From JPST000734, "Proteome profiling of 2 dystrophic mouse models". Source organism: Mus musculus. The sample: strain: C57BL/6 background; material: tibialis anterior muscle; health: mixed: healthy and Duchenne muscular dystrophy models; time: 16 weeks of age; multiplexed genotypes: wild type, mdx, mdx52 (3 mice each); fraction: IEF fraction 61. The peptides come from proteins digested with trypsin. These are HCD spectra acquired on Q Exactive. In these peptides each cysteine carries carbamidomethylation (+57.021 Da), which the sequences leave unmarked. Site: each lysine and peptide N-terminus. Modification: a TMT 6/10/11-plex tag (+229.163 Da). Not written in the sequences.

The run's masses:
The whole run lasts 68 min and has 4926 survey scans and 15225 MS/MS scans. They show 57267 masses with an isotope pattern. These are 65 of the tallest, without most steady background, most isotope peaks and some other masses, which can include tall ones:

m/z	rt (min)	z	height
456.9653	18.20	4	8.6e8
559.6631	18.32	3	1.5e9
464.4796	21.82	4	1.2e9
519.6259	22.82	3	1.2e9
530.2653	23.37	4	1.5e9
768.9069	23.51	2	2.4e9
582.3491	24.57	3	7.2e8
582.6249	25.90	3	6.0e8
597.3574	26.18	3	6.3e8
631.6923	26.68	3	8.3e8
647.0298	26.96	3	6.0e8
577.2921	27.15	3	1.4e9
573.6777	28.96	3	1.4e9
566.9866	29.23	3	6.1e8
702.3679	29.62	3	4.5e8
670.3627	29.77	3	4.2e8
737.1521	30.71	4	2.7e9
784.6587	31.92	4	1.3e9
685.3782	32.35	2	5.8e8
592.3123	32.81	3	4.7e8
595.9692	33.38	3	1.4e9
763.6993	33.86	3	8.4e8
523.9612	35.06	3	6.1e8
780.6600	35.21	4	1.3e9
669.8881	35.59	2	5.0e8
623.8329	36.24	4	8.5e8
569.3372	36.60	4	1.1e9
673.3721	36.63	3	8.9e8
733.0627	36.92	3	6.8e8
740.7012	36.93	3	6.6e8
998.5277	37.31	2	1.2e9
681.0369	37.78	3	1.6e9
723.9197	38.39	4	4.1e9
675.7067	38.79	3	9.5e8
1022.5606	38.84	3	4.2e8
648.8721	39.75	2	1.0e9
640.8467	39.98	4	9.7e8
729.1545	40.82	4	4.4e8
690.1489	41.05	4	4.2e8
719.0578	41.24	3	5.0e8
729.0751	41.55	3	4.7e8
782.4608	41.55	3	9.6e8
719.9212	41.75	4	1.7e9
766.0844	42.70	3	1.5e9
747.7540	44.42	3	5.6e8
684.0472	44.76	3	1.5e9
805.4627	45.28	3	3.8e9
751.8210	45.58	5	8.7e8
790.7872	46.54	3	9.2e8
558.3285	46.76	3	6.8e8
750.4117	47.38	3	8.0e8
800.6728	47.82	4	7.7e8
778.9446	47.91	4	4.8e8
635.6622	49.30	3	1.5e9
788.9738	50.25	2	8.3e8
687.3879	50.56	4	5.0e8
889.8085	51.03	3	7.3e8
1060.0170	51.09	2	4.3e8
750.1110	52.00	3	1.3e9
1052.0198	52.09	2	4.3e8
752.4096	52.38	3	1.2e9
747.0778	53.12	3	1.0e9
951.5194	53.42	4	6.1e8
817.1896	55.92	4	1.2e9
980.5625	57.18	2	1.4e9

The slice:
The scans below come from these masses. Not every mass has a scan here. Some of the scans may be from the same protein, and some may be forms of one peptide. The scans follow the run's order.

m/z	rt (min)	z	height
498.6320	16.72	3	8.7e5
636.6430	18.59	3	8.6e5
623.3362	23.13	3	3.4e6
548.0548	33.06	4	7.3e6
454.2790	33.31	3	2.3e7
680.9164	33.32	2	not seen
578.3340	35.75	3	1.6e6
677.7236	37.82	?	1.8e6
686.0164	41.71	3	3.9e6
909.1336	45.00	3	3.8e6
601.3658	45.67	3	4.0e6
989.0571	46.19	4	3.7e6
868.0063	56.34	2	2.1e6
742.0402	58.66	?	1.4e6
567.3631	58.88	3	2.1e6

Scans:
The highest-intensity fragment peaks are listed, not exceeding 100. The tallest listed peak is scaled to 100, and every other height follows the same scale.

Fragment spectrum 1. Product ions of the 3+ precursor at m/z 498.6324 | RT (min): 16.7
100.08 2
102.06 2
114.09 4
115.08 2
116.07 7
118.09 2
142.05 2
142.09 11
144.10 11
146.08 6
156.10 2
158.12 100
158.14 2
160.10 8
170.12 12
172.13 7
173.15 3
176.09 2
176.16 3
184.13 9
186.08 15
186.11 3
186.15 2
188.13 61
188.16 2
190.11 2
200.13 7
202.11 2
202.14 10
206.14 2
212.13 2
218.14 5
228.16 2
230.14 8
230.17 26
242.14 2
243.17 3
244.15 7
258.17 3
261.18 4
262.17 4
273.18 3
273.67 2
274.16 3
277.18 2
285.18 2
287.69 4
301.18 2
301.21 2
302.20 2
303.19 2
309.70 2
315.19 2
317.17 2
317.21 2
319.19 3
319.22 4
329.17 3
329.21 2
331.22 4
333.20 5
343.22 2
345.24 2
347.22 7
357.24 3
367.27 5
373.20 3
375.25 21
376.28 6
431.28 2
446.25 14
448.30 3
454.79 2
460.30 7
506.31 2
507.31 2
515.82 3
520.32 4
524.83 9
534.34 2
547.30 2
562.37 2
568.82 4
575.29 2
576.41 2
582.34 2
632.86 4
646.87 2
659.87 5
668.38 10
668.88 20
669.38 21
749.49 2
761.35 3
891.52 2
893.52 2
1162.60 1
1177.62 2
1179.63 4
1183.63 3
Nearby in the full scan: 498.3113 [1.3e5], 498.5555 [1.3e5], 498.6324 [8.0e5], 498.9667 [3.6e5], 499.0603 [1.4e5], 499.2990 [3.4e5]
Best match: TDEGEKK
Match probability: 90%
Source protein: Laminin subunit beta-1 (Lamb1, P02469)
Matched peaks: 102.06 Imm-E, 230.17 tag ion, 331.22 b1, 367.27 y2++, 376.28 y1, 446.25 b2, 460.30 y4++, 515.82 y5-H2O++, 524.83 y5++, 547.30 a3, 575.29 b3, 582.34 y6++, 761.35 b5

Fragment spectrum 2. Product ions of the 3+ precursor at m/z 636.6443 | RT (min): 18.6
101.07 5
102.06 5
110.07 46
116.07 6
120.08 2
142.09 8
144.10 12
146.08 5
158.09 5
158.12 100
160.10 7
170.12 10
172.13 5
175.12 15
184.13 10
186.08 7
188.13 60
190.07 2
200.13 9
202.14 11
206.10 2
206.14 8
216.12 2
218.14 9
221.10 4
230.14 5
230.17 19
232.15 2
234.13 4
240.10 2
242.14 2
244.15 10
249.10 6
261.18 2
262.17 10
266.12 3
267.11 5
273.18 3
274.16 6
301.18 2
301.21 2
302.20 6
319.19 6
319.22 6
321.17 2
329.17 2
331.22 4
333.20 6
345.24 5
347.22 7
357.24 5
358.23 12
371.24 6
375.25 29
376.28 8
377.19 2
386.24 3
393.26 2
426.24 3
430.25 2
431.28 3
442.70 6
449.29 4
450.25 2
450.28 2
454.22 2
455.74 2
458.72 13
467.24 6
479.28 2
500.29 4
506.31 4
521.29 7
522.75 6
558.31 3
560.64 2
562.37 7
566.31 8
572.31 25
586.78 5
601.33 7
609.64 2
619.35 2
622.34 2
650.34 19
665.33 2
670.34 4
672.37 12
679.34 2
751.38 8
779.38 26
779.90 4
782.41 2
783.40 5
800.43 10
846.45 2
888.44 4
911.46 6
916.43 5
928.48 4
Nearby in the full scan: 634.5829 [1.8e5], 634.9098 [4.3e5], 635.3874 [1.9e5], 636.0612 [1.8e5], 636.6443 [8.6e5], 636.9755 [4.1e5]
Best match: QYEEHQQATEM[+15.9949]LR
Match probability: 99%
Source protein: A-kinase anchor protein 9 (Akap9, Q70FJ1)
Matched peaks: 101.07 Imm-Q, 102.06 Imm-E, 110.07 Imm-H, 158.09 y1-NH3, 175.12 y1, 230.17 tag ion, 358.23 b1, 371.24 y3-CH4SO, 458.72 b5++, 500.29 y4-CH4SO, 521.29 b2, 522.75 b6++, 586.78 b7++, 601.33 y5-CH4SO, 622.34 a3, 650.34 b3, 665.33 y5, 672.37 y6-CH4SO, 751.38 a4, 779.38 b4, 800.43 y7-CH4SO, 888.44 a5, 916.43 b5, 928.48 y8-CH4SO

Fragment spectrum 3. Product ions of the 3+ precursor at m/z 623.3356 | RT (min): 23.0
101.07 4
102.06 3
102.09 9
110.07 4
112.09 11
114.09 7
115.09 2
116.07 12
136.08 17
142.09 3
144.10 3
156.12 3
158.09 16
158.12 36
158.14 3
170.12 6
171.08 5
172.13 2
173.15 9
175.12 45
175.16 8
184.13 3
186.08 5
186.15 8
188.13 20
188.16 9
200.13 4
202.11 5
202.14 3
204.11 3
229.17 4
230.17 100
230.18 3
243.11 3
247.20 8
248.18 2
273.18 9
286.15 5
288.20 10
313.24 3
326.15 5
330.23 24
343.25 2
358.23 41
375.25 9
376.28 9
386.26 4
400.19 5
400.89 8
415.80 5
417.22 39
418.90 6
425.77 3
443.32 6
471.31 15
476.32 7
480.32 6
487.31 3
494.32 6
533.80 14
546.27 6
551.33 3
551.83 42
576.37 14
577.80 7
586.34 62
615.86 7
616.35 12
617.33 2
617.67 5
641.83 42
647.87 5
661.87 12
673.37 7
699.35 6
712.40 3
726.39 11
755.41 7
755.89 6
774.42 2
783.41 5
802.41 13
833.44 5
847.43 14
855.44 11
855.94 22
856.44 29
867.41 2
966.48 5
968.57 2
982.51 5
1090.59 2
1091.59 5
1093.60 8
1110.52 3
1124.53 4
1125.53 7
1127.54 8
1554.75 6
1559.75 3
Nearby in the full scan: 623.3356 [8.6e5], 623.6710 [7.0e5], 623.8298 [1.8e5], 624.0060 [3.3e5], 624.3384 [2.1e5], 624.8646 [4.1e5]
Best match: QLDSEYKEGGQR
Match probability: 99%
Source protein: Transmembrane protein 19 (Tmem19, Q91W52)
Matched peaks: 101.07 Imm-Q, 102.06 Imm-E, 112.09 Imm-R-NH3, 136.08 Imm-Y, 158.09 y1-NH3, 175.12 y1, 230.17 tag ion, 243.11 internal-GGQ, 286.15 y2-NH3, 330.23 a1, 358.23 b1, 400.19 y4-NH3, 417.22 y4, 443.32 a2, 471.31 b2, 533.80 y7++, 546.27 y5, 586.34 b3, 617.33 prec-H2O+++, 617.67 prec-H2O+++ iso1, 641.83 y9++, 661.87 b7++, 673.37 b4, 699.35 y10++, 726.39 b8++, 755.89 y11++, 774.42 a5, 783.41 b10++, 802.41 b5

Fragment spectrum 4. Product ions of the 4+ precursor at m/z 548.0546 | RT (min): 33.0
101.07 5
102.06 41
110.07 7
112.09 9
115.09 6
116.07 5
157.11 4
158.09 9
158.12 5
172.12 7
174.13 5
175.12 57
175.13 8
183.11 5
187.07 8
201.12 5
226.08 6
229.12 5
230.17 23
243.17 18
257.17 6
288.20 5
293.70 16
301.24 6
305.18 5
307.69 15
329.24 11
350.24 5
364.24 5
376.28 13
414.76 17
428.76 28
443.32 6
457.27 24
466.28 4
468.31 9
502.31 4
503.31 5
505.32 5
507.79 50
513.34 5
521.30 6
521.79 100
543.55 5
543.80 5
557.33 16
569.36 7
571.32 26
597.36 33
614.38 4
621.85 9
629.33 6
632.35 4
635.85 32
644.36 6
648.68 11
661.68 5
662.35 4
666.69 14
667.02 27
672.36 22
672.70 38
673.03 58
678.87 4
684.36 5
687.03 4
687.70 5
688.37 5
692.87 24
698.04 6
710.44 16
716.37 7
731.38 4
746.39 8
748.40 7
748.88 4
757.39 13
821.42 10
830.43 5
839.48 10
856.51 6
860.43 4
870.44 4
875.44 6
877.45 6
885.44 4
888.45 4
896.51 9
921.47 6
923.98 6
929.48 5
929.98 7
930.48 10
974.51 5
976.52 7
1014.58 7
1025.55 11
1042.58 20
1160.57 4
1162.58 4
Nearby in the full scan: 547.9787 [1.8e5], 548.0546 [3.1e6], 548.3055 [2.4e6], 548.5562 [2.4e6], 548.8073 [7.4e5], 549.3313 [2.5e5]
Best match: IM[+15.9949]VSRSEVDMLKIR, carrying a potassium ion in place of a proton (+37.956 Da) at an undetermined site
Match probability: 30%
Other contenders: other (prob. 70%)
Source protein: Annexin A2 (Anxa2, P07356), if the peptide is right
Matched peaks: 102.06 Imm-E, 112.09 Imm-R-NH3, 157.11 y1-H2O, 158.09 y1-NH3, 175.12 y1, 230.17 tag ion, 288.20 y2, 521.79 y6++, 543.55 prec-H2O++++, 543.80 prec-NH3++++, 571.32 y7++, 635.85 y8++, 672.36 b13+++, 672.70 b13+++ iso1, 673.03 b13+++ iso2, 748.40 y10-H2O++, 923.98 y13++, 1025.55 y6-NH3, 1042.58 y6

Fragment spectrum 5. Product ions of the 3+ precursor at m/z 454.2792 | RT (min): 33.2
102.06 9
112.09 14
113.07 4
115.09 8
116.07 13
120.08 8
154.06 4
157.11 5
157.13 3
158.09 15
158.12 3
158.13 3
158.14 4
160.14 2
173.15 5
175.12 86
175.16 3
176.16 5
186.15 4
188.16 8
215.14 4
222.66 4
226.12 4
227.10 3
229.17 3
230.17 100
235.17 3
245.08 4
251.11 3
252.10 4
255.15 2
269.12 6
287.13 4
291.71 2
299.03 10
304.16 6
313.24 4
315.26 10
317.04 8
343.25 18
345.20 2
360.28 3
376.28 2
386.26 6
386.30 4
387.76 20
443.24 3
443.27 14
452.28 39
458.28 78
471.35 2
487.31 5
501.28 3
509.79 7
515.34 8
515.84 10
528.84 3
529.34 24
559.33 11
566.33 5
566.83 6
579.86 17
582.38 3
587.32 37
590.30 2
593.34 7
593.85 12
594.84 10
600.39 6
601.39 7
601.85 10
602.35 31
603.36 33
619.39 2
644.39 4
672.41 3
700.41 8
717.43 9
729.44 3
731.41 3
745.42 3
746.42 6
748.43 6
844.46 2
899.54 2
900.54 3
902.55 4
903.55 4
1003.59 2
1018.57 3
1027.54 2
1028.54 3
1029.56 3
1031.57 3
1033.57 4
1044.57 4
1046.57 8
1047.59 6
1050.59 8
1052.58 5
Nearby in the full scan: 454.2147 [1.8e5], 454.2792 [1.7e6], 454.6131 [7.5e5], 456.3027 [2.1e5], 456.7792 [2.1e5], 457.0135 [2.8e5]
Best match: LDELKER
Match probability: 98%
Source protein: 26S proteasome non-ATPase regulatory subunit 10 (Psmd10, Q9Z2X2)
Matched peaks: 102.06 Imm-E, 112.09 Imm-R-NH3, 157.11 y1-H2O, 158.09 y1-NH3, 175.12 y1, 230.17 tag ion, 245.08 internal-DE, 287.13 y2-NH3, 304.16 y2, 315.26 a1, 343.25 b1, 387.76 y4++, 443.27 y5-H2O++, 452.28 y5++, 458.28 b2, 471.35 internal-LK, 487.31 internal-KE, 501.28 y6-NH3++, 509.79 y6++, 529.34 b5++, 559.33 a3, 582.38 internal-ELK-H2O, 587.32 b3, 600.39 internal-ELK, 644.39 y3-NH3, 672.41 a4, 700.41 b4, 729.44 internal-ELKE, 903.55 y5, 1018.57 y6

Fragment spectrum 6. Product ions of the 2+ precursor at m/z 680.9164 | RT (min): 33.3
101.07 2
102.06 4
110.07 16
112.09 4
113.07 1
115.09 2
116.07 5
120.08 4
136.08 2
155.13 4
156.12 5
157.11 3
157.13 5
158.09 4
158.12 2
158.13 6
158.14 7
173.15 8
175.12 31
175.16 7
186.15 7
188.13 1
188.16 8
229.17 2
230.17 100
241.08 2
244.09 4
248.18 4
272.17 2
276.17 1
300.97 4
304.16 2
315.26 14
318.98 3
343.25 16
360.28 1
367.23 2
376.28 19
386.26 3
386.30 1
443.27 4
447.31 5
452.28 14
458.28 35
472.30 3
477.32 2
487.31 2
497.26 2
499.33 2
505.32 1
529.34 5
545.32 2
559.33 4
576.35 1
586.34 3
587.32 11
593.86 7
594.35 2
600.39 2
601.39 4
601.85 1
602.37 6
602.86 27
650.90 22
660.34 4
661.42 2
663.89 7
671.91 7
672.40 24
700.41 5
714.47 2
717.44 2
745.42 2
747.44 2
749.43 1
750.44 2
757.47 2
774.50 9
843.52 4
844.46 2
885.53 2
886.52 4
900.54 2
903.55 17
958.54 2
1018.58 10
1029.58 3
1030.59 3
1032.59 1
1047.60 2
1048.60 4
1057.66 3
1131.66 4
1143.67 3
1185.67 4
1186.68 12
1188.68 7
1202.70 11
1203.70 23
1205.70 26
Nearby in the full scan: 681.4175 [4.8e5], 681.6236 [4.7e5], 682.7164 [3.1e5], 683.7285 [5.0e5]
The same neutral mass as scan 5, in a different charge state and at about the same time. Recurring here: scan 5's b3, b4, b5++, y1, y2, y5, y5++ and y6.
Best match: LDELKER
Match probability: 98%
Source protein: 26S proteasome non-ATPase regulatory subunit 10 (Psmd10, Q9Z2X2)
Matched peaks: 102.06 Imm-E, 112.09 Imm-R-NH3, 157.11 y1-H2O, 158.09 y1-NH3, 175.12 y1, 230.17 tag ion, 304.16 y2, 315.26 a1, 343.25 b1, 443.27 y5-H2O++, 452.28 y5++, 458.28 b2, 529.34 b5++, 559.33 a3, 587.32 b3, 593.86 b6++, 600.39 internal-ELK, 661.42 y3, 671.91 prec-H2O++, 672.40 prec-NH3++, 700.41 b4, 757.47 y4-NH3, 774.50 y4, 885.53 y5-H2O, 886.52 y5-NH3, 903.55 y5, 1018.58 y6, 1057.66 b5

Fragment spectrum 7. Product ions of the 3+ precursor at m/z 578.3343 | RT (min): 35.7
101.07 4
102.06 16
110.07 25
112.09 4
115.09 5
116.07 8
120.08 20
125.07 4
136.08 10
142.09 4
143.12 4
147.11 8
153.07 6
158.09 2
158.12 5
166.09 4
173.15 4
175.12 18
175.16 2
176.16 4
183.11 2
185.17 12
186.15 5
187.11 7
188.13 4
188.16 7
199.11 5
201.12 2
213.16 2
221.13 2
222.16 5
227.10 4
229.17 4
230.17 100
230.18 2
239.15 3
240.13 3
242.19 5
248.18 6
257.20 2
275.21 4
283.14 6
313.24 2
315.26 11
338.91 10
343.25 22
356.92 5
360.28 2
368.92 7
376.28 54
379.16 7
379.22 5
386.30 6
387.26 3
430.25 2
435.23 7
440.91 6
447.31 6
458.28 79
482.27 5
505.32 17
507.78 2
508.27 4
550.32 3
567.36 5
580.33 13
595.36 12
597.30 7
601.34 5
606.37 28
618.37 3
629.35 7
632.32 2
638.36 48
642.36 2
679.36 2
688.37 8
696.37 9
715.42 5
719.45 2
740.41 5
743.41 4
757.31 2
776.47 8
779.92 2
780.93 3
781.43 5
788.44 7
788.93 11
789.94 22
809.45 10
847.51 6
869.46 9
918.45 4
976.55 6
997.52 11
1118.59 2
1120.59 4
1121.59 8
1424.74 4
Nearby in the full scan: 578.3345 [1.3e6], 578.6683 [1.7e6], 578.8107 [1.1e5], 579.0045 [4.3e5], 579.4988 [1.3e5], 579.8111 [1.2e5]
Best match: LDE[+14.0157]REAGITEK
Match probability: 90%
Source protein: Triosephosphate isomerase (Tpi1, P17751)
Matched peaks: 102.06 Imm-E, 112.09 Imm-R-NH3, 230.17 tag ion, 315.26 a1, 343.25 b1, 376.28 y1, 379.22 b4++, 435.23 b5-NH3++, 458.28 b2, 505.32 y2, 507.78 b7++, 601.34 b3, 606.37 y3, 629.35 y9-H2O++, 638.36 y9++, 679.36 b10++, 719.45 y4, 740.41 b4-NH3, 776.47 y5, 847.51 y6, 869.46 b5-NH3, 976.55 y7, 997.52 b7-NH3

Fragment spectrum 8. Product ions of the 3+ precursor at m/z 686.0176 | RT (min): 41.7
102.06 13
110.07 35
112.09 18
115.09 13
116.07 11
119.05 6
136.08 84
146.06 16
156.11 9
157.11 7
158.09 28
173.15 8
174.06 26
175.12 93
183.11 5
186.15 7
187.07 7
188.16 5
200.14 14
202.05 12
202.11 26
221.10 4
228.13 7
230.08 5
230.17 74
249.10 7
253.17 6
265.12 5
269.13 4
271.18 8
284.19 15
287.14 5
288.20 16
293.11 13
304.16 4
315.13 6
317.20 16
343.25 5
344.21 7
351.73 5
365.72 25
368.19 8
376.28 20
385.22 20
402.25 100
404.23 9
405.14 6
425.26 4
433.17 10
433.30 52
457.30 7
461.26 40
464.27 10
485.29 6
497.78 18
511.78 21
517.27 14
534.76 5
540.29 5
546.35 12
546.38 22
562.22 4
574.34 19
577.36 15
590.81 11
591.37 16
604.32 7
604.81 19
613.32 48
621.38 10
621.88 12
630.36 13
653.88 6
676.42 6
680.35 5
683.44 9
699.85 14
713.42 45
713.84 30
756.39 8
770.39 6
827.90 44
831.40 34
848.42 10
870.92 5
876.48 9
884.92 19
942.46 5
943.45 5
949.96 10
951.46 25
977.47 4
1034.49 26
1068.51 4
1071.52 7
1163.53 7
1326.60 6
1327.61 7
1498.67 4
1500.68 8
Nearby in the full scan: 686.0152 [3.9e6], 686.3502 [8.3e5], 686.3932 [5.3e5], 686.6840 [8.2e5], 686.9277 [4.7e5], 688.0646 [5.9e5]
Best match: SSGLRYEGEW[+31.9898]LDNLR
Match probability: 90%
Source protein: Junctophilin-2 (Jph2, Q9ET78)
Matched peaks: 102.06 Imm-E, 112.09 Imm-R-NH3, 136.08 Imm-Y, 157.11 y1-H2O, 158.09 y1-NH3, 175.12 y1, 187.07 internal-EG, 200.14 internal-NL-CO, 228.13 internal-NL, 230.08 internal-DN, 230.17 tag ion, 265.12 internal-YE-CO, 271.18 y2-NH3, 288.20 y2, 293.11 internal-YE, 317.20 b1, 365.72 b5++, 385.22 y3-NH3, 402.25 y3, 404.23 b2, 405.14 internal-GEW[+31.9898], 461.26 b3, 511.78 b7++, 517.27 y4, 540.29 b8++, 546.35 a4, 574.34 b4, 604.81 b9++, 630.36 y5, 680.35 prec-NH3+++, 713.42 b5-NH3, 713.84 b10++, 770.39 b11++, 827.90 b12++, 831.40 y6-NH3, 848.42 y6, 876.48 b6-NH3, 884.92 b13++, 977.47 y7, 1034.49 y8, 1163.53 y9, 1326.60 y10, 1327.61 y10 iso1

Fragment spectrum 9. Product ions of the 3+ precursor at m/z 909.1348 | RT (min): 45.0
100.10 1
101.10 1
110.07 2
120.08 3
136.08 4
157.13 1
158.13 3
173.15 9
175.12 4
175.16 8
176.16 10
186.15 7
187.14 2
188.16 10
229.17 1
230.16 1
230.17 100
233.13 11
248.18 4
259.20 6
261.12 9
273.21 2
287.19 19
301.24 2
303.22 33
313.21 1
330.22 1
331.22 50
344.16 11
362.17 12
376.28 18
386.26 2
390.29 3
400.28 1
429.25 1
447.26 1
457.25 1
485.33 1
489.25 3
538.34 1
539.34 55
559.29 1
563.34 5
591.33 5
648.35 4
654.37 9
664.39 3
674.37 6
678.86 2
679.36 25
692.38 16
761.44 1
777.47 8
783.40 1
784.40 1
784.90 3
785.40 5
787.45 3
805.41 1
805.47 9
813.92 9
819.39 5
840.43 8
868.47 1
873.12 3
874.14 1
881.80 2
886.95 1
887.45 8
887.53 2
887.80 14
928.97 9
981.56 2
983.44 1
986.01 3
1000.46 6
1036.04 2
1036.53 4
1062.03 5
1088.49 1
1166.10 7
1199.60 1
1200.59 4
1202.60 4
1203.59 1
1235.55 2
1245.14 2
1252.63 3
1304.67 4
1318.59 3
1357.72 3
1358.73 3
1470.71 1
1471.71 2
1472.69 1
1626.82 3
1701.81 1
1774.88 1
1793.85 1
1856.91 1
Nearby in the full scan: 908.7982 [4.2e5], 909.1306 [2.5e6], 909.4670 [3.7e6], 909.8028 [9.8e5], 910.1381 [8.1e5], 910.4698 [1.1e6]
Best match: TPYTIM[+15.9949]FGPDKCGEDYK
Match probability: 99%
Source protein: Calnexin (Canx, P35564)
Matched peaks: 120.08 Imm-F, 136.08 Imm-Y, 230.17 tag ion, 233.13 internal-PY-CO, 261.12 internal-PY, 303.22 a1, 331.22 b1, 344.16 internal-PYT-H2O, 362.17 internal-PYT, 376.28 y1, 400.28 a2, 539.34 y2, 563.34 a3, 591.33 b3, 654.37 y3, 664.39 a4, 674.37 b4-H2O, 679.36 y7++, 692.38 b4, 777.47 a5, 783.40 y4, 785.40 y9++, 787.45 b5-H2O, 805.41 y10-NH3++, 805.47 b5, 813.92 y10++, 840.43 y5, 887.45 y11++, 887.80 prec-CH4SO+++, 983.44 y6-NH3, 1000.46 y6, 1304.67 b10-CH4SO, 1357.72 y7, 1358.73 y7 iso1, 1626.82 y10

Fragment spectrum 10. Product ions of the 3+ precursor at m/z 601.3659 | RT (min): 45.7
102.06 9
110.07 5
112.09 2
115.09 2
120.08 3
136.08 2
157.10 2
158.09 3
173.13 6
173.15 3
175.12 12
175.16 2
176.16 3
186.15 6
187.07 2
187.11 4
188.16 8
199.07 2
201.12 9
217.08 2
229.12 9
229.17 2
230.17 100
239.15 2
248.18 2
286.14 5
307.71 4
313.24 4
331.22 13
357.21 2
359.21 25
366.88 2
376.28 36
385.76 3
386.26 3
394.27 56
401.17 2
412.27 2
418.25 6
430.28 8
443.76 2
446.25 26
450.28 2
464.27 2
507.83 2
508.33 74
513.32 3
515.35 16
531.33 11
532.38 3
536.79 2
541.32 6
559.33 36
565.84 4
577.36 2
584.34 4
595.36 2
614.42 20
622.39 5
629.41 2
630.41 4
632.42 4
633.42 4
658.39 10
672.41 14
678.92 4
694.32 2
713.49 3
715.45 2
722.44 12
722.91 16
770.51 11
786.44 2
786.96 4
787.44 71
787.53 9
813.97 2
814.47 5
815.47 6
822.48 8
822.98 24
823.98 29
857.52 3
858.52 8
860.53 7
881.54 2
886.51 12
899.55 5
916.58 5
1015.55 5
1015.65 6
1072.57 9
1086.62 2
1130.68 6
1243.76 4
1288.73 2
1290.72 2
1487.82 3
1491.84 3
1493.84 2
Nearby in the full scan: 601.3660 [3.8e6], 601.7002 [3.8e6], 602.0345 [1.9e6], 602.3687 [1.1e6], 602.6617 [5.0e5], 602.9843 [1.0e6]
Best match: ESIIDVEGVVRK
Match probability: 99%
Source protein: Aspartate--tRNA ligase, cytoplasmic (Dars1, Q922B2)
Matched peaks: 102.06 Imm-E, 112.09 Imm-R-NH3, 157.10 internal-GV, 173.13 internal-SI-CO, 187.07 internal-EG, 201.12 internal-SI, 229.12 internal-ID, 230.17 tag ion, 286.14 internal-VEG, 307.71 y3-NH3++, 331.22 a1, 359.21 b1, 376.28 y1, 385.76 y5-NH3++, 394.27 y5++, 401.17 internal-DVEG, 412.27 internal-GVVR, 418.25 a2, 446.25 b2, 450.28 y6-NH3++, 508.33 y7++, 515.35 y2-NH3, 531.33 a3, 532.38 y2, 541.32 b3-H2O, 559.33 b3, 565.84 y8++, 595.36 prec-H2O+++, 614.42 y3-NH3, 622.39 y9++, 672.41 b4, 678.92 y10++, 713.49 y4-NH3, 722.44 y11++, 770.51 y5-NH3, 787.44 b5, 787.53 y5, 886.51 b6, 899.55 y6-NH3, 916.58 y6, 1015.55 b7, 1015.65 y7, 1072.57 b8, 1130.68 y8, 1243.76 y9

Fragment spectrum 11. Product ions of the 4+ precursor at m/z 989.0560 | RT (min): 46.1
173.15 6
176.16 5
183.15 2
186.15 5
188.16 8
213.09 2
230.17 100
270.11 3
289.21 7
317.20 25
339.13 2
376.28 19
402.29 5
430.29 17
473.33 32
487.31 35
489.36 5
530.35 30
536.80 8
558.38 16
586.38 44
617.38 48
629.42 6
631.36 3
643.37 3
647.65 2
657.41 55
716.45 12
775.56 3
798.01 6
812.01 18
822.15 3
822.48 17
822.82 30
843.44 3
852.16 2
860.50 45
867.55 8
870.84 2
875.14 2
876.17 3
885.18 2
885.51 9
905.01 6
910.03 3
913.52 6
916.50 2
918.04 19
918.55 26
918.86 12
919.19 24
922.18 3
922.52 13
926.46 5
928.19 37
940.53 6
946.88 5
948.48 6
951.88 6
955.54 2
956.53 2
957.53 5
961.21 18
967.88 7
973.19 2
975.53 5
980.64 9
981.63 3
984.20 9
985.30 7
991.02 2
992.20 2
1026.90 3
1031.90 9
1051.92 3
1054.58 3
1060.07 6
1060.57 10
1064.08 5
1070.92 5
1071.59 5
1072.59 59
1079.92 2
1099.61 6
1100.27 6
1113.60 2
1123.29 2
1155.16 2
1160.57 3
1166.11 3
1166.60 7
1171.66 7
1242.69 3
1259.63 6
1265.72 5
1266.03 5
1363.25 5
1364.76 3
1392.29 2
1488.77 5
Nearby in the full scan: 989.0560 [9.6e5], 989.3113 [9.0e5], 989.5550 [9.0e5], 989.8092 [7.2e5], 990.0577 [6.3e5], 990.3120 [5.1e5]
Best match: SLGVAPLLGNNKPDASKDSTEVPDGSVSGPK
Match probability: 99%
Source protein: Transport and Golgi organization protein 1 homolog (Mia3, Q8BI84)
Matched peaks: 213.09 internal-PD, 230.17 tag ion, 270.11 internal-PDG, 289.21 a1, 317.20 b1, 376.28 y1, 402.29 a2, 430.29 b2, 473.33 y2, 487.31 b3, 530.35 y3, 536.80 y9++, 558.38 a4, 586.38 b4, 617.38 y4, 629.42 a5, 631.36 internal-DASK, 643.37 internal-GNNK, 657.41 b5, 716.45 y5, 812.01 b12++, 822.48 b18+++, 822.82 b18+++ iso1, 843.44 internal-PDASKD, 860.50 y7, 867.55 b7, 885.18 b20+++, 918.04 b14++, 918.55 b14++ iso1, 928.19 b21+++, 961.21 b22+++, 975.53 y8, 980.64 b8, 1031.90 b24+++, 1054.58 y9-H2O, 1060.07 y17++, 1060.57 y17++ iso1, 1072.59 y9, 1079.92 b26+++, 1099.61 y26+++, 1123.29 y27+++, 1166.11 y19++, 1166.60 y19++ iso1, 1171.66 y10, 1488.77 y13

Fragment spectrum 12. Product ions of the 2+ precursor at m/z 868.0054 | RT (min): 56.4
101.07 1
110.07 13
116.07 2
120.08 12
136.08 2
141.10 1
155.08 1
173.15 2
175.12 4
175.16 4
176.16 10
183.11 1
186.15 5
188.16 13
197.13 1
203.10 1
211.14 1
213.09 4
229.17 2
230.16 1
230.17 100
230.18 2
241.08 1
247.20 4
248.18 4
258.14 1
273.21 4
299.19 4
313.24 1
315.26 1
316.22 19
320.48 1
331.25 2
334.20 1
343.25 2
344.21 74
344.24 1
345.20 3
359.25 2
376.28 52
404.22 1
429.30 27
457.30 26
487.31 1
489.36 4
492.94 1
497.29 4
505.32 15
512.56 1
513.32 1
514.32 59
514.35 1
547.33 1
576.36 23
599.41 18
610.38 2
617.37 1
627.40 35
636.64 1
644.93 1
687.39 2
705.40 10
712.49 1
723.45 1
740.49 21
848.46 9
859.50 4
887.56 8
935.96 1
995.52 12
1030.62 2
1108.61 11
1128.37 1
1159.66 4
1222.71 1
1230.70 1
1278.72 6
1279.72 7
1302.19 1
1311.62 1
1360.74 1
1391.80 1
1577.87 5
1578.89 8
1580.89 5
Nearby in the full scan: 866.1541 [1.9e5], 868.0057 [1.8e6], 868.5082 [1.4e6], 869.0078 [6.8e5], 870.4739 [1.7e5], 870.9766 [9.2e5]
Best match: NIGILFE[+14.0157]EAEK
Match probability: 90%
Source protein: Laminin subunit beta-1 (Lamb1, P02469)
Matched peaks: 120.08 Imm-F, 230.17 tag ion, 316.22 a1, 344.21 b1, 359.25 y1-NH3, 376.28 y1, 404.22 internal-LFE[+14.0157], 429.30 a2, 457.30 b2, 487.31 y2-H2O, 497.29 b3-NH3, 505.32 y2, 514.32 b3, 576.36 y3, 599.41 a4, 610.38 b4-NH3, 627.40 b4, 687.39 y4-H2O, 705.40 y4, 712.49 a5, 740.49 b5, 848.46 y5, 859.50 prec-NH3++, 887.56 b6, 995.52 y6, 1030.62 b7, 1108.61 y7, 1159.66 b8, 1230.70 b9, 1278.72 y9, 1279.72 y9 iso1, 1391.80 y10

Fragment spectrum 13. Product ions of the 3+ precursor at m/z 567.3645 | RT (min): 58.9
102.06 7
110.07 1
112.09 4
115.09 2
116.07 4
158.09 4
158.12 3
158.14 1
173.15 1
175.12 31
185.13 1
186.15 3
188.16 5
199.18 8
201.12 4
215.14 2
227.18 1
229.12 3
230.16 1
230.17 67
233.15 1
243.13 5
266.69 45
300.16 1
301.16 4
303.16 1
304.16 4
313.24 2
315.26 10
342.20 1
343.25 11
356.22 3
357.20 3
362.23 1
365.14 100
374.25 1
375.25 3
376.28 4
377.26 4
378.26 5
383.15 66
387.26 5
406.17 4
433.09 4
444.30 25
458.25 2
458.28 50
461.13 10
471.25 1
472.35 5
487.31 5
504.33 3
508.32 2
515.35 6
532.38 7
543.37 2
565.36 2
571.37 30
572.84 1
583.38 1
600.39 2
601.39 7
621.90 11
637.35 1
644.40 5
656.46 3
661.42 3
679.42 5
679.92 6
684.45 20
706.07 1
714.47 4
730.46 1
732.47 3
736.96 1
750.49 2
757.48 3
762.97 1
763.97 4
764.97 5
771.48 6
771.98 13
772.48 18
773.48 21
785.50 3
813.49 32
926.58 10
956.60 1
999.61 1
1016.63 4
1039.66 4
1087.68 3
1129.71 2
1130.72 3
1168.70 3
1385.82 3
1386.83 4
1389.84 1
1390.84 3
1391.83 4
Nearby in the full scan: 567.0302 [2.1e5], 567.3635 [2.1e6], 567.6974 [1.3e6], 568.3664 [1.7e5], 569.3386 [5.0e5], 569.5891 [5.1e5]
Best match: LDILELLEKR
Match probability: 99%
Source protein: Origin recognition complex subunit 4 (Orc4, O88708)
Matched peaks: 102.06 Imm-E, 112.09 Imm-R-NH3, 158.09 y1-NH3, 175.12 y1, 230.17 tag ion, 266.69 y2++, 315.26 a1, 342.20 internal-DIL, 343.25 b1, 356.22 internal-ILE, 444.30 y5++, 458.28 b2, 471.25 internal-DILE, 515.35 y2-NH3, 532.38 y2, 543.37 a3, 565.36 y7++, 571.37 b3, 600.39 internal-LEK, 621.90 y8++, 644.40 y3-NH3, 656.46 a4, 661.42 y3, 679.42 y9++, 679.92 y9++ iso1, 684.45 b4, 757.48 y4-NH3, 785.50 a5, 813.49 b5, 926.58 b6, 999.61 y6-NH3, 1016.63 y6, 1039.66 b7, 1129.71 y7, 1168.70 b8

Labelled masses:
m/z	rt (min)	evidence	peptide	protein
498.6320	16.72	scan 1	TDEGEKK	Lamb1
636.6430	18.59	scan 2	QYEEHQQATEM[+15.9949]LR	Akap9
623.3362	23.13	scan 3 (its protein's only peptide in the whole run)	QLDSEYKEGGQR	Tmem19 (rests on one peptide)
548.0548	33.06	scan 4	IM[+15.9949]VSRSEVDMLKIR, carrying a potassium ion in place of a proton (+37.956 Da) at an undetermined site (only a guess)	Anxa2, if the peptide is right
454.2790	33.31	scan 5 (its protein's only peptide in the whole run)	LDELKER	Psmd10 (rests on one peptide)
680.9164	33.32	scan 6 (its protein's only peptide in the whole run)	LDELKER	Psmd10 (rests on one peptide)
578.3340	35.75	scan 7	LDE[+14.0157]REAGITEK	Tpi1
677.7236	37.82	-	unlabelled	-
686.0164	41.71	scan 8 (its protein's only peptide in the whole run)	SSGLRYEGEW[+31.9898]LDNLR	Jph2 (rests on one peptide)
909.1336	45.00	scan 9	TPYTIM[+15.9949]FGPDKCGEDYK	Canx
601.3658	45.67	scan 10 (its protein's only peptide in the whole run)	ESIIDVEGVVRK	Dars1 (rests on one peptide)
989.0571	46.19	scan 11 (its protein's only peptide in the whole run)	SLGVAPLLGNNKPDASKDSTEVPDGSVSGPK	Mia3 (rests on one peptide)
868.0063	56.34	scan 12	NIGILFE[+14.0157]EAEK	Lamb1
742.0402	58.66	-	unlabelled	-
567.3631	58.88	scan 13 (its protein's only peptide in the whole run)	LDILELLEKR	Orc4 (rests on one peptide)

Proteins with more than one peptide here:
- Scans 1 and 12: 2 peptides of Laminin subunit beta-1 (Lamb1, P02469). These scans cover residues 1245-1255 and 1418-1424 of its 1786 residues.